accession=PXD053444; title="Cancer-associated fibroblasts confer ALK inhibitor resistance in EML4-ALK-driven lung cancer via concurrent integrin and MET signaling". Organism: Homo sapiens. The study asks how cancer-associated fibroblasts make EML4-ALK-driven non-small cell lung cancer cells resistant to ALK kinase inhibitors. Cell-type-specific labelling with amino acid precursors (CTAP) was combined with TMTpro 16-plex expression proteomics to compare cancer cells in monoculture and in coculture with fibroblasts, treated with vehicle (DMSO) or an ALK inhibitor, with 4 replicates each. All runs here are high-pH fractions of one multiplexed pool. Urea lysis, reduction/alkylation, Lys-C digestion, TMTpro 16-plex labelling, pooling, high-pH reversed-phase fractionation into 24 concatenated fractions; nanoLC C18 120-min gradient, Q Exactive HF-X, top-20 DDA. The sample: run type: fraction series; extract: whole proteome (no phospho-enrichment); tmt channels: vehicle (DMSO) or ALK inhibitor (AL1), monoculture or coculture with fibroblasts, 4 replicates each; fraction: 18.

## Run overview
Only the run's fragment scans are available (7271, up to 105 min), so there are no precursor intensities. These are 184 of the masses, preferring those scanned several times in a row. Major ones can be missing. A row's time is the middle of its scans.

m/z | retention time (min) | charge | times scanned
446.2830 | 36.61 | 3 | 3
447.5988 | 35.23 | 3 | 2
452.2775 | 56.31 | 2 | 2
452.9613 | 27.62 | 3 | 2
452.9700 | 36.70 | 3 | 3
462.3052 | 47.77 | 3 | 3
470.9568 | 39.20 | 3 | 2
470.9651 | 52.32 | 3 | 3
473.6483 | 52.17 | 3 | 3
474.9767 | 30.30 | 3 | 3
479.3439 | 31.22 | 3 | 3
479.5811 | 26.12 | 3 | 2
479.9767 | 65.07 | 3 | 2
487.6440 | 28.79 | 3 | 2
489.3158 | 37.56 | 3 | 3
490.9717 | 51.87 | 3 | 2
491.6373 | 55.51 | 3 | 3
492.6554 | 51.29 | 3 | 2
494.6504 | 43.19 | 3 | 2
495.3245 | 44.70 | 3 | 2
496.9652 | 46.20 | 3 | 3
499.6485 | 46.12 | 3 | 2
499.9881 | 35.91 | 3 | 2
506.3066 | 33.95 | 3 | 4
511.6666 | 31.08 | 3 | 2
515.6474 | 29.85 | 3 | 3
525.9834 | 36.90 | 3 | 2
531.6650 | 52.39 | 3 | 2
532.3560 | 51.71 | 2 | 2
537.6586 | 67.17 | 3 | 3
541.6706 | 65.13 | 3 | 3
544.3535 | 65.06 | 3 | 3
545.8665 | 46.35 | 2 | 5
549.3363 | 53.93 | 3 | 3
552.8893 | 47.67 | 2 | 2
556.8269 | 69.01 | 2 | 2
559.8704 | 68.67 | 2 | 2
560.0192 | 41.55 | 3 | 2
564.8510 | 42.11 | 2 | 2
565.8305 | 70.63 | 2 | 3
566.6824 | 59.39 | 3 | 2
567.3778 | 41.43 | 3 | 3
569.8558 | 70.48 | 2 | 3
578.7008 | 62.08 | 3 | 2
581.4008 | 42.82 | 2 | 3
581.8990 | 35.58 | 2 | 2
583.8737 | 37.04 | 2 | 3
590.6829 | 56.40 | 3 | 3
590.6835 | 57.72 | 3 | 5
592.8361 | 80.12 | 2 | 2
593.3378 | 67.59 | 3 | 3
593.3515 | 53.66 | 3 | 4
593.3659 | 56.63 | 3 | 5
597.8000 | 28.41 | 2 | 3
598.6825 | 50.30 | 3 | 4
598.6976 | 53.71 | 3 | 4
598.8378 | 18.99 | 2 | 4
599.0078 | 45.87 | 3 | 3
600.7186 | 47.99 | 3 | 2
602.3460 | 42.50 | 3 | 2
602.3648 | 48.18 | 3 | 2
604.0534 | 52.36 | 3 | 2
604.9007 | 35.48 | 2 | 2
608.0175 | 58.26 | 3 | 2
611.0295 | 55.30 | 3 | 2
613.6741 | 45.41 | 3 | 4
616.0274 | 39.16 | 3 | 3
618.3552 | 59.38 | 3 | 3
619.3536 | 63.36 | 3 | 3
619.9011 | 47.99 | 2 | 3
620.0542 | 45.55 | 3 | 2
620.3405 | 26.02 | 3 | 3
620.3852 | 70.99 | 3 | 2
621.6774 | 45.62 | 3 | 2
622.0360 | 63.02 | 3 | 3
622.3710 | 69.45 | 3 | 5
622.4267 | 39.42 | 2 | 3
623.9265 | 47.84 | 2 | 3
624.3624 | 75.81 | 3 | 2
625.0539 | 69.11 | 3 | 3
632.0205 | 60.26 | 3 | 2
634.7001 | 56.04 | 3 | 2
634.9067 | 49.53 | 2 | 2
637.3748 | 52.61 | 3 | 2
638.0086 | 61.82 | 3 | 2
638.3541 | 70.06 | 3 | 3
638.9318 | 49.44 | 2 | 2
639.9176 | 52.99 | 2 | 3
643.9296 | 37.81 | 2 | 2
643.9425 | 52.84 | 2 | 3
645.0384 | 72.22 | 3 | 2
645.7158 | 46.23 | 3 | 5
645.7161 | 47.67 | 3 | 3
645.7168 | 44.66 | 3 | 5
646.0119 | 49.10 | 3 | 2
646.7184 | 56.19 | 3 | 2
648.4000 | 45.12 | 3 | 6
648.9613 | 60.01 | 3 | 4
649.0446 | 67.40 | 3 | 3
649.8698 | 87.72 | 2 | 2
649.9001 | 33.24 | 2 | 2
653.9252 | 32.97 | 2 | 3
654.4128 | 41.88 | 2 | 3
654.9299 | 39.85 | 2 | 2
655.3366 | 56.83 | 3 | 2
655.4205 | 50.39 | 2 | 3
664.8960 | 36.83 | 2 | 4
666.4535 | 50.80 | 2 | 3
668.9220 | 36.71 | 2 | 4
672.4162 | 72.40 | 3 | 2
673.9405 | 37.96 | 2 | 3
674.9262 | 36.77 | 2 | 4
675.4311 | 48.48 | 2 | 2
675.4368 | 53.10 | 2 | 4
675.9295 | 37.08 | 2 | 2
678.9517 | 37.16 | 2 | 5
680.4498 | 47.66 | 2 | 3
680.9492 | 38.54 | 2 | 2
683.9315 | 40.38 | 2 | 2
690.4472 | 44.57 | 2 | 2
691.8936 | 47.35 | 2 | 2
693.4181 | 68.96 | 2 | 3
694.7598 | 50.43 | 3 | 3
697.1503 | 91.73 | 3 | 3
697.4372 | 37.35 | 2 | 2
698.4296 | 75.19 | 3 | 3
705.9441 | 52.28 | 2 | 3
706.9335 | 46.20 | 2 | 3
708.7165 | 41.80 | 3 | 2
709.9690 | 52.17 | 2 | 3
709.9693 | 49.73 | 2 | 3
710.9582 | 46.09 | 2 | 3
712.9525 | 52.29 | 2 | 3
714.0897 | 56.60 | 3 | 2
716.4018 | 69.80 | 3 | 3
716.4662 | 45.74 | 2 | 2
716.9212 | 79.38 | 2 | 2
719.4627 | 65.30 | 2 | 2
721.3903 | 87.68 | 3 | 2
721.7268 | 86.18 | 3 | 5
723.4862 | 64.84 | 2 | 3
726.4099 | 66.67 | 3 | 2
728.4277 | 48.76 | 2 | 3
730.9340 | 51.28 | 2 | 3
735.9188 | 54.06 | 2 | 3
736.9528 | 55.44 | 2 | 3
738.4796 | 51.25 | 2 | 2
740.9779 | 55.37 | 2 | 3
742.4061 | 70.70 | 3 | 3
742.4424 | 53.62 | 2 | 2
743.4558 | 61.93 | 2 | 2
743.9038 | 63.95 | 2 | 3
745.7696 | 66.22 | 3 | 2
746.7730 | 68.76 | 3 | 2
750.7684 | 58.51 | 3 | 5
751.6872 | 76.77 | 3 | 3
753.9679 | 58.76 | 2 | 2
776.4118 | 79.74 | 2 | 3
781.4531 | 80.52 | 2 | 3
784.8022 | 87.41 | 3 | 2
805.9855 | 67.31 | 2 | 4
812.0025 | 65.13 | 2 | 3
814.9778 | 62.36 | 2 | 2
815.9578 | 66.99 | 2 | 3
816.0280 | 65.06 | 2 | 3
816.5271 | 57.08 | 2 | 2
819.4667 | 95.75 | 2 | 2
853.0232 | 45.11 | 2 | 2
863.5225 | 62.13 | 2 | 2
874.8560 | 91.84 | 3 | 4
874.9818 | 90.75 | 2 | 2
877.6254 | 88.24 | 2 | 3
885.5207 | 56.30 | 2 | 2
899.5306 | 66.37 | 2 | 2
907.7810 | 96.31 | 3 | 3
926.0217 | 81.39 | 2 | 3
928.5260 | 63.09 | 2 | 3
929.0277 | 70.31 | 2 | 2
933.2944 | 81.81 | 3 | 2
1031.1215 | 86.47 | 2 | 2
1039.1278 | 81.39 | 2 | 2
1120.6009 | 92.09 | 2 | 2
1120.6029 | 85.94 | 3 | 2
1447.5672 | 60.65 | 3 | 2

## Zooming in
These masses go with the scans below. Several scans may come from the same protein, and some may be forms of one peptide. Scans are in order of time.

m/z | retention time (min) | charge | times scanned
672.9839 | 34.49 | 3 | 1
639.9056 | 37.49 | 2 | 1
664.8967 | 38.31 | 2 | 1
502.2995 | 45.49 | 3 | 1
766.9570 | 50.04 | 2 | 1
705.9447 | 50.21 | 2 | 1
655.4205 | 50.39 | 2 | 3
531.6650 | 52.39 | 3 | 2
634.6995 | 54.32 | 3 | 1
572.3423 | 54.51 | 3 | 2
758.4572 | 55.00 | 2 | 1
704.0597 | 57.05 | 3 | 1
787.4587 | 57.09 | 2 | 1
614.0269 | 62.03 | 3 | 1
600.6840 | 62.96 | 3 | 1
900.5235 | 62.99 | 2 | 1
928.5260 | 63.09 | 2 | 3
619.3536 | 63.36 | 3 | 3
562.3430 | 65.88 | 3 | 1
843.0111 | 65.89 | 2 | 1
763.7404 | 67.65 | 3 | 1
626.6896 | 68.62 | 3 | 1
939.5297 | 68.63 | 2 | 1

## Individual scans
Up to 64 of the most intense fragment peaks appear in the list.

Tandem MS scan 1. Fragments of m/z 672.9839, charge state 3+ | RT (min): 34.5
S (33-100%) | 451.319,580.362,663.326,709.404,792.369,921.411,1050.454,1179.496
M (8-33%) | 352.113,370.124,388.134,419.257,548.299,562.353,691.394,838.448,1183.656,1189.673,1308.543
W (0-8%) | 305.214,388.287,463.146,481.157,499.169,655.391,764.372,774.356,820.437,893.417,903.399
ID: (+304.21)-NEDEEEEEEEK(+304.21) (confidence 0.99)
Protein: FACT complex subunit SPT16 (SUPT16H, Q9Y5B9)
Matched peaks: {"cleaved tag": 305.214, "int EEE-H2O": 370.124, "int EEE": 388.134, "b1": 419.257, "y1": 451.319, "b2": 548.299, "y2-H2O": 562.353, "y2": 580.362, "b3": 663.326, "y3-H2O": 691.394, "y3": 709.404, "a4": 764.372, "b4-H2O": 774.356, "b4": 792.369, "y4-H2O": 820.437, "y4": 838.448, "a5": 893.417, "b5-H2O": 903.399, "b5": 921.411, "b6": 1050.454, "b7": 1179.496, "b8": 1308.543}

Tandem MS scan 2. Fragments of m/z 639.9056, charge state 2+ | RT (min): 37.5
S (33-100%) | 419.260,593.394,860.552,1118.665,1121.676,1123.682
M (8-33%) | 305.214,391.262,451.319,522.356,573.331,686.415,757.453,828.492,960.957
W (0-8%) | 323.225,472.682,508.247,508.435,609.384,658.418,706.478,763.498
ID: (+304.21)-NPGIAAK(+304.21) (confidence 0.99)
Protein: PALM2-AKAP2 fusion protein (PALM2AKAP2, Q9Y2D5)
Matched peaks: {"cleaved tag": 305.214, "a1": 391.262, "b1": 419.260, "y1": 451.319, "y2": 522.356, "b3": 573.331, "y3": 593.394, "a4": 658.418, "b4": 686.415, "y4": 706.478, "b5": 757.453, "y5": 763.498, "b6": 828.492, "y6": 860.552}

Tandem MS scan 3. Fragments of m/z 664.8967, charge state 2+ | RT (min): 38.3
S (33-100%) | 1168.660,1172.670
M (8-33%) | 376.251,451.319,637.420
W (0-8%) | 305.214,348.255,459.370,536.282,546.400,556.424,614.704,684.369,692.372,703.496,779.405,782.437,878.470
ID: (+304.21)-AC(+57.02)GVSVK(+304.21) (confidence 0.99)
Protein: All-trans-retinol 13,14-reductase (RETSAT, Q6NUM9)
Matched peaks: {"cleaved tag": 305.214, "a1": 348.255, "b1": 376.251, "y1": 451.319, "b2": 536.282, "y3": 637.420, "b4": 692.372, "b5": 779.405, "b6": 878.470}

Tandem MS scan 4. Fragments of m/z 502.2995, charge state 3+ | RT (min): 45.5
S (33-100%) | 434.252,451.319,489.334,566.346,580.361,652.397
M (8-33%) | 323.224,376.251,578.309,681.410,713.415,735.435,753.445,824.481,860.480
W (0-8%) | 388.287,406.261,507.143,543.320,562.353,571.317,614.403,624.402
ID: (+304.21)-ALYTATEK(+304.21) (confidence 0.99)
Protein: CAP-Gly domain-containing linker protein 1 (CLIP1, P30622)
Matched peaks: {"b1": 376.251, "y1": 451.319, "b2": 489.334, "y2-H2O": 562.353, "y2": 580.361, "a3": 624.402, "b3": 652.397, "y3": 681.410, "b4-H2O": 735.435, "b4": 753.445, "b5": 824.481}

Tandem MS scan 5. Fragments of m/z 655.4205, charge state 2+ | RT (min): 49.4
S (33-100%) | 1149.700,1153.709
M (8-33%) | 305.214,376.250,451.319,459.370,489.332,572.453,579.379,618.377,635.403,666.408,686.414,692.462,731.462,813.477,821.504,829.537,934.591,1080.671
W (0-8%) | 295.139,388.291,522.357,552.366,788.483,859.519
ID: (+304.21)-ALELGAK(+304.21) (confidence 0.85) or (+304.21)-ALEIGAK(+304.21) (confidence 0.15)
The I/L forms fit the peaks equally well.
Protein: DNA repair protein XRCC1 (XRCC1, P18887) (or a close relative)
Matched peaks, taking the likeliest candidate: {"cleaved tag": 305.214, "b1": 376.250, "y1": 451.319, "b2": 489.332, "y2": 522.357, "y3": 579.379, "b3": 618.377, "y4": 692.462, "b4": 731.462, "b5": 788.483, "y5": 821.504, "b6": 859.519, "y6": 934.591}

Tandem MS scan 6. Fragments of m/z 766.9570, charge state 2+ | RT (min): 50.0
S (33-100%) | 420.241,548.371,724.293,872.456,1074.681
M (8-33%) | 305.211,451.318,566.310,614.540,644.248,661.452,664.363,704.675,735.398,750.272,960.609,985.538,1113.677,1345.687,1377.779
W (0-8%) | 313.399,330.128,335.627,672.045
ID: (+304.21)-DPFAHLPK(+304.21) (confidence 0.99)
Protein: Elongation factor 1-gamma (EEF1G, P26641)
Matched peaks: {"cleaved tag": 305.211, "b1": 420.241, "y1": 451.318, "y2": 548.371, "int PFAHL": 566.310, "y3": 661.452, "b3": 664.363, "b4": 735.398, "b5": 872.456, "b6": 985.538, "y7": 1113.677}

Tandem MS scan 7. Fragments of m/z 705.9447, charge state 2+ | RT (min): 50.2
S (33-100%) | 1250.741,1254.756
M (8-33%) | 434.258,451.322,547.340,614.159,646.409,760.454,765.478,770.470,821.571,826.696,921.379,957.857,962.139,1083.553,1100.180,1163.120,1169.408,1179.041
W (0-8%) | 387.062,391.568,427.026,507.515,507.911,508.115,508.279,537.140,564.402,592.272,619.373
ID: (+304.21)-EIVNSLK(+304.21) (confidence 0.99)
Protein: Fibroleukin (FGL2, Q14314)
Matched peaks: {"b1": 434.258, "y1": 451.322, "b2": 547.340, "y2": 564.402, "b3": 646.409, "b4": 760.454, "y4": 765.478}

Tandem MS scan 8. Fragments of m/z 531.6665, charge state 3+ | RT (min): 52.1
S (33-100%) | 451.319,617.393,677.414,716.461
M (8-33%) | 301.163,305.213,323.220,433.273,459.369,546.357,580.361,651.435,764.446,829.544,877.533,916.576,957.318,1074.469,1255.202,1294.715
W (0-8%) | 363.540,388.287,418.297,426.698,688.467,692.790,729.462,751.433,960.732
ID: (+304.21)-QLAVISPEK(+304.21) (confidence 0.99)
Protein: Zinc finger RNA-binding protein (ZFR, Q96KR1)
Matched peaks: {"cleaved tag": 305.213, "b1": 433.273, "y1": 451.319, "b2": 546.357, "y2": 580.361, "b3": 617.393, "y3": 677.414, "a4": 688.467, "b4": 716.461, "y4": 764.446, "b5": 829.544, "y5": 877.533, "b6": 916.576}

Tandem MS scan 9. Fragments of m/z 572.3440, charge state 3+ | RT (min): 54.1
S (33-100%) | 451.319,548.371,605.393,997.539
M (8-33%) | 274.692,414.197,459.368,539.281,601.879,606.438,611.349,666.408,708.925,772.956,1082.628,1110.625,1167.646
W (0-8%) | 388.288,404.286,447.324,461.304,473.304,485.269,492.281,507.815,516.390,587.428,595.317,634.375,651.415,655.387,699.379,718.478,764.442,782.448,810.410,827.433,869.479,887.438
ID: GLQDVLRTNLGPK(+304.21) (confidence 0.99)
Protein: T-complex protein 1 subunit zeta (CCT6A, P40227) (or a close relative)
Matched peaks: {"y2^2": 274.692, "b4": 414.197, "y1": 451.319, "y2": 548.371, "y8^2": 601.879, "y3": 605.393, "y9^2": 651.415, "y10^2": 708.925, "y4": 718.478, "b7-H2O": 764.442, "y11^2": 772.956, "b7": 782.448, "b9": 997.539, "a10": 1082.628, "b10": 1110.625, "b11": 1167.646}

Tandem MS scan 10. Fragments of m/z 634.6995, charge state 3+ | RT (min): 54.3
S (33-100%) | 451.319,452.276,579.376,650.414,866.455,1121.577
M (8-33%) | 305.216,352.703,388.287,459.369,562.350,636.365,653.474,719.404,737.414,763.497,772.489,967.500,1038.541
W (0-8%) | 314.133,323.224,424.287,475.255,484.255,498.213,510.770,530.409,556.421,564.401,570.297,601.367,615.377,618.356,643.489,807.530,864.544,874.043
ID: (+304.21)-FPSTETATLAQK(+304.21) (confidence 0.99)
Protein: Protein PRRC2C (PRRC2C, Q9Y520)
Matched peaks: {"a1": 424.287, "y1": 451.319, "b1": 452.276, "y2-NH3": 562.350, "y2": 579.376, "b3-H2O": 618.356, "b3": 636.365, "y3": 650.414, "b4-H2O": 719.404, "b4": 737.414, "y4": 763.497, "y5": 864.544, "b5": 866.455, "b6": 967.500, "b7": 1038.541, "b8-H2O": 1121.577}

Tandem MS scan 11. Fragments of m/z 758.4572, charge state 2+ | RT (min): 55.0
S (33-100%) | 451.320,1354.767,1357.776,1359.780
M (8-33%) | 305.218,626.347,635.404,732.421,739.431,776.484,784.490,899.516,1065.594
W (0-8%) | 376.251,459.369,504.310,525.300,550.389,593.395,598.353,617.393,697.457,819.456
ID: (+304.21)-AQLDSFVK(+304.21) (confidence 0.99)
Protein: Golgin subfamily B member 1 (GOLGB1, Q14789)
Matched peaks: {"b1": 376.251, "y1": 451.320, "b2": 504.310, "y2": 550.389, "b3": 617.393, "y3": 697.457, "b4": 732.421, "y4": 784.490, "b5": 819.456, "y5": 899.516, "b7": 1065.594}

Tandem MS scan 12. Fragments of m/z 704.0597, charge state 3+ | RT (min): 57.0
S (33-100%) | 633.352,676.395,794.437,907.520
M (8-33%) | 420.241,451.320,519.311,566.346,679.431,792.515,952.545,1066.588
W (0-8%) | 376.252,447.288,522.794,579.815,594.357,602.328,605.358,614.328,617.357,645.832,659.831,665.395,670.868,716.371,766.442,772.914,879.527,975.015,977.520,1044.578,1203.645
ID: (+304.21)-AAFAELHNC(+57.02)IIDK(+304.21) (confidence 0.99)
Protein: SPATS2-like protein (SPATS2L, Q9NUQ6)
Matched peaks: {"b1": 376.252, "b2": 447.288, "y1": 451.320, "b7^2": 522.794, "y2": 566.346, "b8^2": 579.815, "b3": 594.357, "y7^2": 602.328, "b9^2": 659.831, "b4": 665.395, "y3": 679.431, "b10^2": 716.371, "a5": 766.442, "b11^2": 772.914, "y4": 792.515, "b5": 794.437, "a6": 879.527, "b6": 907.520, "y5": 952.545, "b7": 1044.578, "y6": 1066.588, "y7": 1203.645}

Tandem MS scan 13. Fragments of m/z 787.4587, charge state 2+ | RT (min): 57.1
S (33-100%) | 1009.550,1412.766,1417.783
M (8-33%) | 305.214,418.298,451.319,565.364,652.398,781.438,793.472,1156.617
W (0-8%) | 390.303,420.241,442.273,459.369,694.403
ID: (+304.21)-LFSEVENK(+304.21) (confidence 0.99)
Protein: Insulin-degrading enzyme (IDE, P14735)
Matched peaks: {"cleaved tag": 305.214, "a1": 390.303, "b1": 418.298, "y1": 451.319, "b2": 565.364, "b3": 652.398, "y3": 694.403, "b4": 781.438, "y4": 793.472, "b6": 1009.550, "y7": 1156.617}

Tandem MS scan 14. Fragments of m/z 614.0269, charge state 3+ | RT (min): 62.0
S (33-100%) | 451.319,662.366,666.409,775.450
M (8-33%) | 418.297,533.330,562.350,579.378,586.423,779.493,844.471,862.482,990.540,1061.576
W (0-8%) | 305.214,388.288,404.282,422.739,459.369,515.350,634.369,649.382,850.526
ID: (+304.21)-VEELSQALSQK(+304.21) (confidence 0.99)
Protein: Golgin subfamily B member 1 (GOLGB1, Q14789)
Matched peaks: {"cleaved tag": 305.214, "b1": 404.282, "y1": 451.319, "b2": 533.330, "y2-NH3": 562.350, "y2": 579.378, "a3": 634.369, "y3-NH3": 649.382, "b3": 662.366, "y3": 666.409, "b4": 775.450, "y4": 779.493, "b5-H2O": 844.471, "y5": 850.526, "b5": 862.482, "b6": 990.540, "b7": 1061.576}

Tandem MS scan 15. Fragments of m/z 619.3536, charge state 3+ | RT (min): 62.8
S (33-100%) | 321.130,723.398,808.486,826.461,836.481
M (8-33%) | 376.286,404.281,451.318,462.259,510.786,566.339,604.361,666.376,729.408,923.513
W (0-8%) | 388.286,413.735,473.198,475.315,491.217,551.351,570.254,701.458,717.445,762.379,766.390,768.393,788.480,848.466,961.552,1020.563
ID: (+304.21)-VFDGIPPPYDK(+304.21) (confidence 0.99)
Protein: Large ribosomal subunit protein uL13 (RPL13A, P40429) (or a close relative)
Matched peaks: {"a1": 376.286, "b1": 404.281, "y4^2": 413.735, "y1": 451.318, "y5^2": 462.259, "y6^2": 510.786, "b2": 551.351, "y2": 566.339, "int PPPYD": 570.254, "b3": 666.376, "b4": 723.398, "y3": 729.408, "a5": 808.486, "y4": 826.461, "b5": 836.481, "y5": 923.513, "y6": 1020.563}

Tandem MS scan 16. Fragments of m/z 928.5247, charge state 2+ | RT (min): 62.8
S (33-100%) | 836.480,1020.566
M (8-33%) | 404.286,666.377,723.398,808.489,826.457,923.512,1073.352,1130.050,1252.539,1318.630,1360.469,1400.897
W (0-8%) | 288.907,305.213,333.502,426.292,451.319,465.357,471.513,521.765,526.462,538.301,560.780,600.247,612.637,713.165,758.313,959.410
Same neutral mass as scan 15, in a different charge state and at about the same time. Shared peaks include that scan's b1, b3, b4, b5, y1, y4, y5 and y6.
ID: (+304.21)-VFDGIPPPYDK(+304.21) (confidence 0.99)
Protein: Large ribosomal subunit protein uL13 (RPL13A, P40429) (or a close relative)
Matched peaks: {"cleaved tag": 305.213, "b1": 404.286, "y1": 451.319, "b3": 666.377, "b4": 723.398, "a5": 808.489, "y4": 826.457, "b5": 836.480, "y5": 923.512, "y6": 1020.566}

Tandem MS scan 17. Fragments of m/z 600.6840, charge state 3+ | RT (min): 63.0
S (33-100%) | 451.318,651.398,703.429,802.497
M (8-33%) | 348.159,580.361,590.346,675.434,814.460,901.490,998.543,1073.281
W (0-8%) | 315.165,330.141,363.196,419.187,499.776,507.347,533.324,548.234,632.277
ID: (+304.21)-LDGLVPSYAEK(+304.21) (confidence 0.99)
Protein: Anthrax toxin receptor 2 (ANTXR2, P58335)
Matched peaks: {"y1": 451.318, "y6^2": 499.776, "b2": 533.324, "int PSYAE": 548.234, "y2": 580.361, "b3": 590.346, "y3": 651.398, "a4": 675.434, "b4": 703.429, "b5": 802.497, "y4": 814.460, "y5": 901.490, "y6": 998.543}

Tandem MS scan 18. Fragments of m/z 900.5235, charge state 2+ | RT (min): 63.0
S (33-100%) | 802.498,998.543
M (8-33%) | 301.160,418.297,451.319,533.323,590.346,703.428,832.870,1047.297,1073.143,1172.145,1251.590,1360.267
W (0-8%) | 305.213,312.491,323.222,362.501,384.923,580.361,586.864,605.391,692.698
Same neutral mass as scan 17, at another charge and at about the same time. Shared peaks include scan 17's b2, b3, b4, b5, y1, y2 and y6.
ID: (+304.21)-LDGLVPSYAEK(+304.21) (confidence 0.99)
Protein: Anthrax toxin receptor 2 (ANTXR2, P58335)
Matched peaks: {"cleaved tag": 305.213, "b1": 418.297, "y1": 451.319, "b2": 533.323, "y2": 580.361, "b3": 590.346, "b4": 703.428, "b5": 802.498, "y6": 998.543}

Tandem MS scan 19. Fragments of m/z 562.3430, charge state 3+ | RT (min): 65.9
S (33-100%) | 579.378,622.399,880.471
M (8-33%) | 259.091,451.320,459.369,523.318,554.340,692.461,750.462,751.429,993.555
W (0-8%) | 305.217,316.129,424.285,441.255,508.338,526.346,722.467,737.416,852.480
ID: (+304.21)-FAVEEIIQK(+304.21) (confidence 0.99)
Protein: Latexin (LXN, Q9BS40)
Matched peaks: {"int EE": 259.091, "cleaved tag": 305.217, "a1": 424.285, "y1": 451.320, "b2": 523.318, "y2": 579.378, "y3": 692.461, "b4": 751.429, "a5": 852.480, "b5": 880.471, "b6": 993.555}

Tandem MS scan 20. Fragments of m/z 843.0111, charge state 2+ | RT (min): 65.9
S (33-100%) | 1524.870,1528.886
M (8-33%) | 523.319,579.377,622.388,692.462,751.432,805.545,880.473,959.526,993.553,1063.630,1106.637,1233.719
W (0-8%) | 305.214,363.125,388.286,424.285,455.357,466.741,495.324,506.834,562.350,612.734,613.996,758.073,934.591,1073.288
Same neutral mass as scan 19, at another charge and at about the same time. The peaks in common include that scan's b2, b4, b5, b6, y2 and y3.
ID: (+304.21)-FAVEEIIQK(+304.21) (confidence 0.99)
Protein: Latexin (LXN, Q9BS40)
Matched peaks: {"cleaved tag": 305.214, "a1": 424.285, "a2": 495.324, "b2": 523.319, "y2-NH3": 562.350, "y2": 579.377, "b3": 622.388, "y3": 692.462, "b4": 751.432, "y4": 805.545, "b5": 880.473, "y5": 934.591, "b6": 993.553, "y6": 1063.630, "b7": 1106.637}

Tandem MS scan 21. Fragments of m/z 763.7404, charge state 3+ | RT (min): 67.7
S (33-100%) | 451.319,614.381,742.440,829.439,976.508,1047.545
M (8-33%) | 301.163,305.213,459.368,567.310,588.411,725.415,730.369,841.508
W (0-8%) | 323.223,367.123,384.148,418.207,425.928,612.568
ID: (+304.21)-FDYVFAENGTVQYK(+304.21) (confidence 0.99)
Protein: Phosphomannomutase 1 (PMM1, Q92871)
Matched peaks: {"cleaved tag": 305.213, "y1": 451.319, "b2": 567.310, "y2": 614.381, "y3-NH3": 725.415, "b3": 730.369, "y3": 742.440, "b4": 829.439, "y4": 841.508, "b5": 976.508, "b6": 1047.545}

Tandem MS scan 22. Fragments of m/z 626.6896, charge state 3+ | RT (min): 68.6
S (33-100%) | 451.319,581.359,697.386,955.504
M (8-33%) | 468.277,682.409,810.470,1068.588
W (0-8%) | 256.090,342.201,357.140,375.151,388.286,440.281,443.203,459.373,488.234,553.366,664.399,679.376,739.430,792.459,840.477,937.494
ID: (+304.21)-YITGTDILDMK(+304.21) (confidence 0.99)
Protein: Transmembrane emp24 domain-containing protein 5 (TMED5, Q9Y3A6)
Matched peaks: {"int DIL": 342.201, "int TGTD": 375.151, "a1": 440.281, "y1": 451.319, "b1": 468.277, "a2": 553.366, "b2": 581.359, "b3-H2O": 664.399, "y3-H2O": 679.376, "b3": 682.409, "y3": 697.386, "b4": 739.430, "y4-H2O": 792.459, "y4": 810.470, "b5": 840.477, "b6-H2O": 937.494, "b6": 955.504, "b7": 1068.588}

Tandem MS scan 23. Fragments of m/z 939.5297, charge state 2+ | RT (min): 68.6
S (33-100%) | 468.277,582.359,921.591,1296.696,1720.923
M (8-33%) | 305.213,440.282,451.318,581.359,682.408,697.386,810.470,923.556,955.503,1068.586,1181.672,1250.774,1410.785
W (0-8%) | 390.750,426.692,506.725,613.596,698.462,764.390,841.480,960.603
Same neutral mass as scan 22, in a different charge state and at about the same time. Recurring here: scan 22's b1, b2, b3, b6, b7, y1, y3 and y4.
ID: (+304.21)-YITGTDILDMK(+304.21) (confidence 0.99)
Protein: Transmembrane emp24 domain-containing protein 5 (TMED5, Q9Y3A6)
Matched peaks: {"cleaved tag": 305.213, "a1": 440.282, "y1": 451.318, "b1": 468.277, "b2": 581.359, "y2": 582.359, "b3": 682.408, "y3": 697.386, "y4": 810.470, "y5": 923.556, "b6": 955.503, "b7": 1068.586, "b8": 1181.672, "b9": 1296.696, "y10": 1410.785}

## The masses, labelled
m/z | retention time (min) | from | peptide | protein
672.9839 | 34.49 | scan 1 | (+304.21)-NEDEEEEEEEK(+304.21) | SUPT16H
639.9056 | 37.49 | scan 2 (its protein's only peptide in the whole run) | (+304.21)-NPGIAAK(+304.21) | PALM2AKAP2 (rests on one peptide)
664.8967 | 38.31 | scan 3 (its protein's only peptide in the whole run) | (+304.21)-AC(+57.02)GVSVK(+304.21) | RETSAT (rests on one peptide)
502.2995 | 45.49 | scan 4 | (+304.21)-ALYTATEK(+304.21) | CLIP1
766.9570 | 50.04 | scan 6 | (+304.21)-DPFAHLPK(+304.21) | EEF1G
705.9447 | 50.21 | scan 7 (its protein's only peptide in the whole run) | (+304.21)-EIVNSLK(+304.21) | FGL2 (rests on one peptide)
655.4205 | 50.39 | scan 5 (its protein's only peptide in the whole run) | (+304.21)-ALELGAK(+304.21) | XRCC1 (or a close relative) (rests on one peptide)
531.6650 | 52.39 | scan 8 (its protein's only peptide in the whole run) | (+304.21)-QLAVISPEK(+304.21) | ZFR (rests on one peptide)
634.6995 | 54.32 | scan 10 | (+304.21)-FPSTETATLAQK(+304.21) | PRRC2C
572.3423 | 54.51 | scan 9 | GLQDVLRTNLGPK(+304.21) | CCT6A (or a close relative)
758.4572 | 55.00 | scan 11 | (+304.21)-AQLDSFVK(+304.21) | GOLGB1
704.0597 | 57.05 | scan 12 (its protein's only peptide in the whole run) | (+304.21)-AAFAELHNC(+57.02)IIDK(+304.21) | SPATS2L (rests on one peptide)
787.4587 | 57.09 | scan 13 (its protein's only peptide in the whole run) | (+304.21)-LFSEVENK(+304.21) | IDE (rests on one peptide)
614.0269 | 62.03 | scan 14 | (+304.21)-VEELSQALSQK(+304.21) | GOLGB1
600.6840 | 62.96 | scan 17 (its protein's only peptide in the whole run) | (+304.21)-LDGLVPSYAEK(+304.21) | ANTXR2 (rests on one peptide)
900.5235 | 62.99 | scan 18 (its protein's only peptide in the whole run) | (+304.21)-LDGLVPSYAEK(+304.21) | ANTXR2 (rests on one peptide)
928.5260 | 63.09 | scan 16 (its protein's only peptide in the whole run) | (+304.21)-VFDGIPPPYDK(+304.21) | RPL13A (or a close relative) (rests on one peptide)
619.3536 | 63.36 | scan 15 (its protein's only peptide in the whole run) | (+304.21)-VFDGIPPPYDK(+304.21) | RPL13A (or a close relative) (rests on one peptide)
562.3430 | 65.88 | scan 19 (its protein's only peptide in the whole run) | (+304.21)-FAVEEIIQK(+304.21) | LXN (rests on one peptide)
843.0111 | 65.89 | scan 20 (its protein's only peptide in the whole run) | (+304.21)-FAVEEIIQK(+304.21) | LXN (rests on one peptide)
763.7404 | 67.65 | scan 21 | (+304.21)-FDYVFAENGTVQYK(+304.21) | PMM1
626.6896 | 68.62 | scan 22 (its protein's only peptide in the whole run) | (+304.21)-YITGTDILDMK(+304.21) | TMED5 (rests on one peptide)
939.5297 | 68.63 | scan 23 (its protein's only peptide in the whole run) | (+304.21)-YITGTDILDMK(+304.21) | TMED5 (rests on one peptide)

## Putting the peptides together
- Scans 11 and 14: 2 peptides of Golgin subfamily B member 1 (GOLGB1, Q14789). These scans cover residues 861-871 and 2457-2464 of its 3259 residues.